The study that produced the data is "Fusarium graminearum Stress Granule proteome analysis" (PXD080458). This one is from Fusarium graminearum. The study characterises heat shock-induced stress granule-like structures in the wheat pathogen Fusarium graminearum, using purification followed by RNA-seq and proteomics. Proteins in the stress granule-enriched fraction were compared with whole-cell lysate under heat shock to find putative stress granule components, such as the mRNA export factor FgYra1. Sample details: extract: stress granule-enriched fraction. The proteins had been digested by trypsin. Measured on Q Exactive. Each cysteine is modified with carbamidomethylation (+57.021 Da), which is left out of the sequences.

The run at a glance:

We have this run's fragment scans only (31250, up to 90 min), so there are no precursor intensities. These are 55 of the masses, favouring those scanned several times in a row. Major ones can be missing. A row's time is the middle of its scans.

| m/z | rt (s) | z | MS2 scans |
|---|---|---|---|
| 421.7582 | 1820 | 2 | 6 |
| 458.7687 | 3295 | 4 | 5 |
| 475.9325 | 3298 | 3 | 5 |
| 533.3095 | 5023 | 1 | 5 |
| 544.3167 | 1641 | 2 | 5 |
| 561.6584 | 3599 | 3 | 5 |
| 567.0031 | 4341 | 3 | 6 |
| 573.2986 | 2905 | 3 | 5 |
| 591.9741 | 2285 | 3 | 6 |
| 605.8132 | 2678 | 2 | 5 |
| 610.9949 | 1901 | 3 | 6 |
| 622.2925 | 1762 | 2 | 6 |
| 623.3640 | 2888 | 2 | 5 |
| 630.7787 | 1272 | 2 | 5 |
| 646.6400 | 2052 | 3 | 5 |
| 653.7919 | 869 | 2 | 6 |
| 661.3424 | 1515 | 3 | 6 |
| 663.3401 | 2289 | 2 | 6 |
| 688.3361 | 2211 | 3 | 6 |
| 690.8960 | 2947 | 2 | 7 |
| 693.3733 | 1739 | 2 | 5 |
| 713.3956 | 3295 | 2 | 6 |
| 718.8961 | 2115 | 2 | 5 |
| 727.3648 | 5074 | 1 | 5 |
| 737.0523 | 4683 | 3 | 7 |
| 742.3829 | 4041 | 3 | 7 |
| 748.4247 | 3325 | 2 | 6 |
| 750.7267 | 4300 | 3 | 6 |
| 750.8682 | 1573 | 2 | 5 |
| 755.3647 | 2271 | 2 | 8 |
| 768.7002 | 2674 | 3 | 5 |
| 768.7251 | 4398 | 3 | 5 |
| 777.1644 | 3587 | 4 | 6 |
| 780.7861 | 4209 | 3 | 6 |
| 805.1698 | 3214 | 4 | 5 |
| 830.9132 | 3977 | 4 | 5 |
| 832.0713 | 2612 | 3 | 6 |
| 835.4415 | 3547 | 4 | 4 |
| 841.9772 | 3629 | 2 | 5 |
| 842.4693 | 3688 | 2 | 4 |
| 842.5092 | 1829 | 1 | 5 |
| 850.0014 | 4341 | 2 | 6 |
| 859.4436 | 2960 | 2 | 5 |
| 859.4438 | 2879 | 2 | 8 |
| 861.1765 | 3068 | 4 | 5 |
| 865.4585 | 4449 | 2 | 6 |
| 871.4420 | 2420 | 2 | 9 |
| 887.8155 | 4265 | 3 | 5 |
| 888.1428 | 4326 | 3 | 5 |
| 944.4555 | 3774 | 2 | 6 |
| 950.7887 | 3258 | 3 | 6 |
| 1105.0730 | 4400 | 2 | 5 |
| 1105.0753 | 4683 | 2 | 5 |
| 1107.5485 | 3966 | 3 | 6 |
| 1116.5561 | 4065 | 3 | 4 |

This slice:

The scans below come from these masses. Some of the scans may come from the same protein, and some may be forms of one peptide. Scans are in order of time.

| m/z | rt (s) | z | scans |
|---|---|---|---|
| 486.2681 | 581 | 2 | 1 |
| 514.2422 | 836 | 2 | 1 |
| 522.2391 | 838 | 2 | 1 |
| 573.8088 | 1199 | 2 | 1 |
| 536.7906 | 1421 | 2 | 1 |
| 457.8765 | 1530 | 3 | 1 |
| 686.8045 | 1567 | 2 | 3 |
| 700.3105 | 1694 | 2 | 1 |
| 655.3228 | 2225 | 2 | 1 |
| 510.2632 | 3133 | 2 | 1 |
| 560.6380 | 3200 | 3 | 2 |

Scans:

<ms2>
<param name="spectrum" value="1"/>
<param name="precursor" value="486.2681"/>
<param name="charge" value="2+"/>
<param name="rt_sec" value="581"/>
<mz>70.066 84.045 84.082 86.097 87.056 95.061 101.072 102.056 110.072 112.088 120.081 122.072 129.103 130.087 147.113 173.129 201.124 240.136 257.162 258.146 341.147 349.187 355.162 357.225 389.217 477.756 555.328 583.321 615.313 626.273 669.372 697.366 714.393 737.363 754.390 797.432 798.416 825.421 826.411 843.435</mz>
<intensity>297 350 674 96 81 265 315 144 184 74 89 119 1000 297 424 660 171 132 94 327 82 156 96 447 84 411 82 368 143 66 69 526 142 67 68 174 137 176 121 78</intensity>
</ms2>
Top candidate: SLRPENQK (0.99)
Peak labels: 70.066 [imm P], 84.045 [imm E-H2O], 84.082 [imm K-NH3], 86.097 [imm L/I], 87.056 [imm N], 101.072 [imm Q], 102.056 [imm E], 112.088 [imm R-NH3], 129.103 [y1-H2O], 130.087 [y1-NH3], 147.113 [y1], 173.129 [a2], 201.124 [b2], 257.162 [y2-H2O], 258.146 [y2-NH3], 341.147 [int. PEN], 349.187 [b6++], 357.225 [b3], 389.217 [y3], 477.756 [precursor-NH3++], 555.328 [a5], 583.321 [b5], 615.313 [y5], 669.372 [a6], 697.366 [b6], 754.390 [y6-NH3], 797.432 [a7], 825.421 [b7]

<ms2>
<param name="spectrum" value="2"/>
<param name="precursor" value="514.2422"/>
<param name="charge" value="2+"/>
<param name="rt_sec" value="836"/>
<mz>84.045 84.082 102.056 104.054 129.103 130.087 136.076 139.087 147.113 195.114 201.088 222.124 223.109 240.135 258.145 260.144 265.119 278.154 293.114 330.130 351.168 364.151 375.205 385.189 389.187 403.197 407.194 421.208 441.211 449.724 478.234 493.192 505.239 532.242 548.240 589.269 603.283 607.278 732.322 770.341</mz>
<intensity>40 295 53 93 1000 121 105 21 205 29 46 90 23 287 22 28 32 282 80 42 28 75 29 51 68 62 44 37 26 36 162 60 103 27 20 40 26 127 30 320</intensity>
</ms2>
Top candidate: EKYEAEMK (0.99)
Peak labels: 84.045 [imm E-H2O], 84.082 [imm K-NH3], 102.056 [a1], 104.054 [imm M], 129.103 [y1-H2O], 130.087 [y1-NH3], 136.076 [imm Y], 147.113 [y1], 201.088 [int. EA], 240.135 [b2-H2O], 258.145 [b2], 260.144 [y2-H2O], 265.119 [int. YE-CO], 278.154 [y2], 293.114 [int. YE], 330.130 [int. EAE], 364.151 [int. YEA], 389.187 [y3-H2O], 403.197 [b3-H2O], 407.194 [y3], 421.208 [b3], 441.211 [y7-NH3++], 449.724 [y7++], 478.234 [y4], 493.192 [int. YEAE], 505.239 [precursor-H2O++], 532.242 [b4-H2O], 589.269 [y5-H2O], 603.283 [b5-H2O], 607.278 [y5], 732.322 [b6-H2O], 770.341 [y6]

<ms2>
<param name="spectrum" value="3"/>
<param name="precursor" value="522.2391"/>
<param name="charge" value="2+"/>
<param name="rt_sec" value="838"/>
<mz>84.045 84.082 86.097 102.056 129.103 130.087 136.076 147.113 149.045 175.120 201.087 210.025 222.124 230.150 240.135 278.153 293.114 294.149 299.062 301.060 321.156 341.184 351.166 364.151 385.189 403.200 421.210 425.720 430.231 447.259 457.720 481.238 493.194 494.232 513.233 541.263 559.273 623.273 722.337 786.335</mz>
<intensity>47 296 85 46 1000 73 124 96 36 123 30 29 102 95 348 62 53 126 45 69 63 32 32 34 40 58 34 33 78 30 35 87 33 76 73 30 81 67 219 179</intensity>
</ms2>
Compared with scan 2, the neutral mass is about 15.99 Da heavier. Shared peaks include scan 2's b3 and y1. Moved by the same mass, divided by the ion's charge: scan 2's y2 to 294.149, y4 to 494.232, y5 to 623.273, y6 to 786.335, y7++ to 457.720.
Top candidate: EKYEAEM[Oxidation]K (0.99)
Peak labels: 84.045 [imm E-H2O], 84.082 [imm K-NH3], 102.056 [a1], 129.103 [y1-H2O], 130.087 [y1-NH3], 136.076 [imm Y], 147.113 [y1], 230.150 [a2], 240.135 [b2-H2O], 294.149 [y2], 364.151 [int. YEA], 403.200 [b3-H2O], 421.210 [b3], 425.720 [y7-CH4SO++], 430.231 [y4-CH4SO], 457.720 [y7++], 493.194 [int. YEAE], 494.232 [y4], 513.233 [precursor-H2O++], 559.273 [y5-CH4SO], 623.273 [y5], 722.337 [y6-CH4SO], 786.335 [y6]

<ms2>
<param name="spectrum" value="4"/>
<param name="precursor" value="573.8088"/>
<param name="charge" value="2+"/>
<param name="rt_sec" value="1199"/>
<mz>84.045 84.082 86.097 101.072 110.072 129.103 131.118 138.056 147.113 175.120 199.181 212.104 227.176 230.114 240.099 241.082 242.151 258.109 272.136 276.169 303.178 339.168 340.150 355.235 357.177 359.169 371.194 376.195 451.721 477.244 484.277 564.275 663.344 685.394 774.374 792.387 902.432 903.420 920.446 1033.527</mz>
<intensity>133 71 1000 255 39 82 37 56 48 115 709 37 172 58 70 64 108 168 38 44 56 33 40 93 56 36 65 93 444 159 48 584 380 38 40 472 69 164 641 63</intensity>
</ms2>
Top candidate: IIQEVSTSNR (0.99)
Peak labels: 84.045 [imm E-H2O], 86.097 [imm L/I], 101.072 [imm Q], 175.120 [y1], 199.181 [a2], 227.176 [b2], 230.114 [int. QE-CO], 240.099 [int. QE-H2O], 242.151 [int. IQ], 258.109 [int. QE], 272.136 [y2-NH3], 339.168 [int. QEV-H2O], 355.235 [b3], 357.177 [int. QEV], 359.169 [y3-NH3], 371.194 [int. IQE], 376.195 [y3], 451.721 [y8-H2O++], 477.244 [y4], 484.277 [b4], 564.275 [y5], 663.344 [y6], 774.374 [y7-H2O], 792.387 [y7], 902.432 [y8-H2O], 903.420 [y8-NH3], 920.446 [y8], 1033.527 [y9]

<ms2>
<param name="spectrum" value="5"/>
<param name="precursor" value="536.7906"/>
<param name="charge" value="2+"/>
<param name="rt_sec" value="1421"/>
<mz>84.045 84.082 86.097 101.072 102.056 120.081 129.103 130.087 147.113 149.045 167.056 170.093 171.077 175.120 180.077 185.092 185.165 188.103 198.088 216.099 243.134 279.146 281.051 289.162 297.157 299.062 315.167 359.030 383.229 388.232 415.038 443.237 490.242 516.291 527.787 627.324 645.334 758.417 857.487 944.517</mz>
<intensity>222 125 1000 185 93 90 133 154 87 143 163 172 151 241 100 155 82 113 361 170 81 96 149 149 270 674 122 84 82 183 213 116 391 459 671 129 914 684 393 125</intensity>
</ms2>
Top candidate: QSVIEQVNR (0.99)
Peak labels: 84.045 [imm E-H2O], 86.097 [imm L/I], 101.072 [a1], 102.056 [imm E], 175.120 [y1], 188.103 [a2], 198.088 [b2-H2O], 216.099 [b2], 243.134 [int. IE], 289.162 [y2], 297.157 [b3-H2O], 315.167 [b3], 388.232 [y3], 516.291 [y4], 527.787 [precursor-H2O++], 627.324 [y5-H2O], 645.334 [y5], 758.417 [y6], 857.487 [y7], 944.517 [y8]

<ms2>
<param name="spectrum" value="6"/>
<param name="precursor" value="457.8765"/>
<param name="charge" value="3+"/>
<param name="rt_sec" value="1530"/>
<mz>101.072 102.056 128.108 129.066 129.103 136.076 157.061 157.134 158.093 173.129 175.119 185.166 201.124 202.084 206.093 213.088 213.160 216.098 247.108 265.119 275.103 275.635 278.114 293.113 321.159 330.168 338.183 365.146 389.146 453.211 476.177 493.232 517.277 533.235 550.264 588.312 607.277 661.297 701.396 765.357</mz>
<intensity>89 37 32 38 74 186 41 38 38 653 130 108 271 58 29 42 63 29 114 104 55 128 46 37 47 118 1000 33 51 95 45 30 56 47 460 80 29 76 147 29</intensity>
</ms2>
Top candidate: SLEYNSQPDYR (0.99)
Peak labels: 101.072 [imm Q], 102.056 [imm E], 136.076 [imm Y], 158.093 [y1-NH3], 173.129 [a2], 175.119 [y1], 201.124 [b2], 202.084 [int. NS], 213.088 [int. PD], 216.098 [int. SQ], 265.119 [int. EY-CO], 275.103 [int. EY-H2O], 275.635 [y4++], 278.114 [int. YN], 293.113 [int. EY], 321.159 [y2-NH3], 330.168 [b3], 338.183 [y2], 365.146 [int. YNS], 453.211 [y3], 493.232 [b4], 533.235 [y4-NH3], 550.264 [y4], 607.277 [b5], 661.297 [y5-NH3], 765.357 [y6]

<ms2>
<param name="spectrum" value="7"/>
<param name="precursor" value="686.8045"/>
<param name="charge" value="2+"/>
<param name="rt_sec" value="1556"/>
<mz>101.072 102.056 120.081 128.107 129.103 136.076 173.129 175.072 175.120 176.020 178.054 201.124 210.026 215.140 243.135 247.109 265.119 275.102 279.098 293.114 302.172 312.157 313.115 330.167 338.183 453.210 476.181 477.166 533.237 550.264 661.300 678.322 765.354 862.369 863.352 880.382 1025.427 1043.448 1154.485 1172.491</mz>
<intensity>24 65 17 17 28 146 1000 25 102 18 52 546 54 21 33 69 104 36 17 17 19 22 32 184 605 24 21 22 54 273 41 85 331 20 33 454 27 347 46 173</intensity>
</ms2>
Relative to scan 6, the neutral mass is about 0.99 Da heavier. Recurring here: that scan's b2, b3, y1, y2, y3, y4 and y6.
Top candidate: SLEYN[Deamidated]SQPDYR (0.99)
Peak labels: 101.072 [imm Q], 102.056 [imm E], 136.076 [imm Y], 173.129 [a2], 175.120 [y1], 201.124 [b2], 215.140 [int. LE-CO], 243.135 [int. LE], 265.119 [int. EY-CO], 275.102 [int. EY-H2O], 279.098 [int. YN[Deamidated]], 293.114 [int. EY], 302.172 [a3], 312.157 [b3-H2O], 330.167 [b3], 338.183 [y2], 453.210 [y3], 533.237 [y4-NH3], 550.264 [y4], 661.300 [y5-NH3], 678.322 [y5], 765.354 [y6], 862.369 [y7-H2O], 863.352 [y7-NH3], 880.382 [y7], 1025.427 [y8-H2O], 1043.448 [y8], 1154.485 [y9-H2O], 1172.491 [y9]

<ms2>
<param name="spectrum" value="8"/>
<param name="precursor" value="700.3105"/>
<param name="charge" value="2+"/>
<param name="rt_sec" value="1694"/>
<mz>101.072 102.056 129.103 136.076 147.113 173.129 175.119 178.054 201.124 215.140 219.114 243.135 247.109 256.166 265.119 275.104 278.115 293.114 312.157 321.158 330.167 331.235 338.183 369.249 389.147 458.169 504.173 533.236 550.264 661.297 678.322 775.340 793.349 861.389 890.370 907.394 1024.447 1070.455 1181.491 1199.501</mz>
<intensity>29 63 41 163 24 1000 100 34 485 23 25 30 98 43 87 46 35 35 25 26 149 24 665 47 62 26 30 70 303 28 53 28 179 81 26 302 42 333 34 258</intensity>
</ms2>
Against scan 6, this peptide measures about 28.00 Da heavier. The peaks in common include that scan's b2, b3, y1, y2 and y4. Moved by the same mass: that scan's y6 to 793.349.
Top candidate: SLEYNS[Formyl]QPDYR (0.90)
Peak labels: 101.072 [imm Q], 102.056 [imm E], 136.076 [imm Y], 173.129 [a2], 175.119 [y1], 201.124 [b2], 215.140 [int. LE-CO], 243.135 [int. LE], 265.119 [int. EY-CO], 275.104 [int. EY-H2O], 278.115 [int. YN], 293.114 [int. EY], 312.157 [b3-H2O], 321.158 [y2-NH3], 330.167 [b3], 338.183 [y2], 533.236 [y4-NH3], 550.264 [y4], 661.297 [y5-NH3], 678.322 [y5], 775.340 [y6-H2O], 793.349 [y6], 890.370 [y7-NH3], 907.394 [y7], 1070.455 [y8], 1181.491 [y9-H2O], 1199.501 [y9]

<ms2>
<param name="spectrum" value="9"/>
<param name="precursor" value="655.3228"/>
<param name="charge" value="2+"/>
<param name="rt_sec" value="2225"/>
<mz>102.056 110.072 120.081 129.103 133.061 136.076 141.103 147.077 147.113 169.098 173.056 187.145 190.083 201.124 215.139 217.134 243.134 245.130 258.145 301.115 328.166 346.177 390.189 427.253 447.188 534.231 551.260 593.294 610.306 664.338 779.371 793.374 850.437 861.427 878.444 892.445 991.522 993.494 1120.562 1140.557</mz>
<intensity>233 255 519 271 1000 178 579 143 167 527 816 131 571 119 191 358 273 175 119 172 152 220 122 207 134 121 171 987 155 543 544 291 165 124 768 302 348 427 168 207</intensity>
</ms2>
Top candidate: no confident match

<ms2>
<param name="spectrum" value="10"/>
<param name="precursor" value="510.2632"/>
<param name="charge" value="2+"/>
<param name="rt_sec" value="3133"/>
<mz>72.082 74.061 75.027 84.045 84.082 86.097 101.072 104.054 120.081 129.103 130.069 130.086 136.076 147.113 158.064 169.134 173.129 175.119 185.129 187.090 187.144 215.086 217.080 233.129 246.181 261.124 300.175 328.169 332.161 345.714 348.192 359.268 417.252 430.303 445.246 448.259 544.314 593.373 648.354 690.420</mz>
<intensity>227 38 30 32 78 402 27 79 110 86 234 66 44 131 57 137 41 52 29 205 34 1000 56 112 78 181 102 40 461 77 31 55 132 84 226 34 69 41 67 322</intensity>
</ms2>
Top candidate: unidentified

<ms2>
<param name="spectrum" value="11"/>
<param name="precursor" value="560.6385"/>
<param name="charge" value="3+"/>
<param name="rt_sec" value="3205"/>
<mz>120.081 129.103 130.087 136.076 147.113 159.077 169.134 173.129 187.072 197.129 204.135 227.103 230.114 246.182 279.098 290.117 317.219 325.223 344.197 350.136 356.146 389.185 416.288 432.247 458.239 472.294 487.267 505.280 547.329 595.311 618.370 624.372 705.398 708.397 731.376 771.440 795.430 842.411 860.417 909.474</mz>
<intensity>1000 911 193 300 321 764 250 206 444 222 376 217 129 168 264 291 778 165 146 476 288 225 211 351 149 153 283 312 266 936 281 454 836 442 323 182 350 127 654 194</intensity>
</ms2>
Top candidate: DALKPVFNSLYDAVK (0.99)
Peak labels: 120.081 [imm F], 129.103 [y1-H2O], 130.087 [y1-NH3], 136.076 [imm Y], 147.113 [y1], 159.077 [a2], 169.134 [int. PV-CO], 187.072 [b2], 197.129 [int. PV], 246.182 [y2], 279.098 [int. YD], 317.219 [y3], 325.223 [int. KPV], 344.197 [int. PVF], 350.136 [int. YDA], 432.247 [y4], 458.239 [int. PVFN], 472.294 [int. KPVF], 595.311 [y5], 624.372 [b6], 708.397 [y6], 771.440 [b7], 795.430 [y7], 909.474 [y8]
Probable second peptide in the scan: KQFTPEEISAMVLGK, charge 3, m/z 559.97; its peaks: 204.135 [y2], 416.288 [y4], 505.280 [b4], 547.329 [y5], 618.370 [y6], 705.398 [y7], 731.376 [b6], 860.417 [b7]

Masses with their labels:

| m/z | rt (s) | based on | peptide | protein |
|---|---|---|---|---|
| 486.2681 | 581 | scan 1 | SLRPENQK | Ketol-acid reductoisomerase, mitochondrial (I1S099) |
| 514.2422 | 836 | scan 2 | EKYEAEMK | Ketol-acid reductoisomerase, mitochondrial (I1S099) |
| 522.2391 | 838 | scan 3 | EKYEAEM[Oxidation]K | Ketol-acid reductoisomerase, mitochondrial (I1S099) |
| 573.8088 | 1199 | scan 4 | IIQEVSTSNR | BTB domain-containing protein (A0A4E9DBH8) |
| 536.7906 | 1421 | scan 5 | QSVIEQVNR | BTB domain-containing protein (A0A4E9DBH8) |
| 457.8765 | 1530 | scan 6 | SLEYNSQPDYR | Ketol-acid reductoisomerase, mitochondrial (I1S099) |
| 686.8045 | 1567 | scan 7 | SLEYN[Deamidated]SQPDYR | Ketol-acid reductoisomerase, mitochondrial (I1S099) |
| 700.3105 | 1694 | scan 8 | SLEYNS[Formyl]QPDYR | Ketol-acid reductoisomerase, mitochondrial (I1S099) |
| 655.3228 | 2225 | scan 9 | not assigned | - |
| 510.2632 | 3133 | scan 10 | not assigned | - |
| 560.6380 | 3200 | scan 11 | DALKPVFNSLYDAVK | Ketol-acid reductoisomerase, mitochondrial (I1S099) |

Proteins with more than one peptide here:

- Scans 1, 2, 3, 6, 7, 8 and 11: 4 peptides of Ketol-acid reductoisomerase, mitochondrial (FG10118.1, I1S099, Gibberella zeae). These scans cover residues 342-356, 364-382 and 398-405 of its 405 residues.
- Scans 4 and 5: 2 peptides of BTB domain-containing protein (FUG_LOCUS230301, A0A4E9DBH8, Gibberella zeae). These scans cover residues 170-179 and 254-262 of its 308 residues.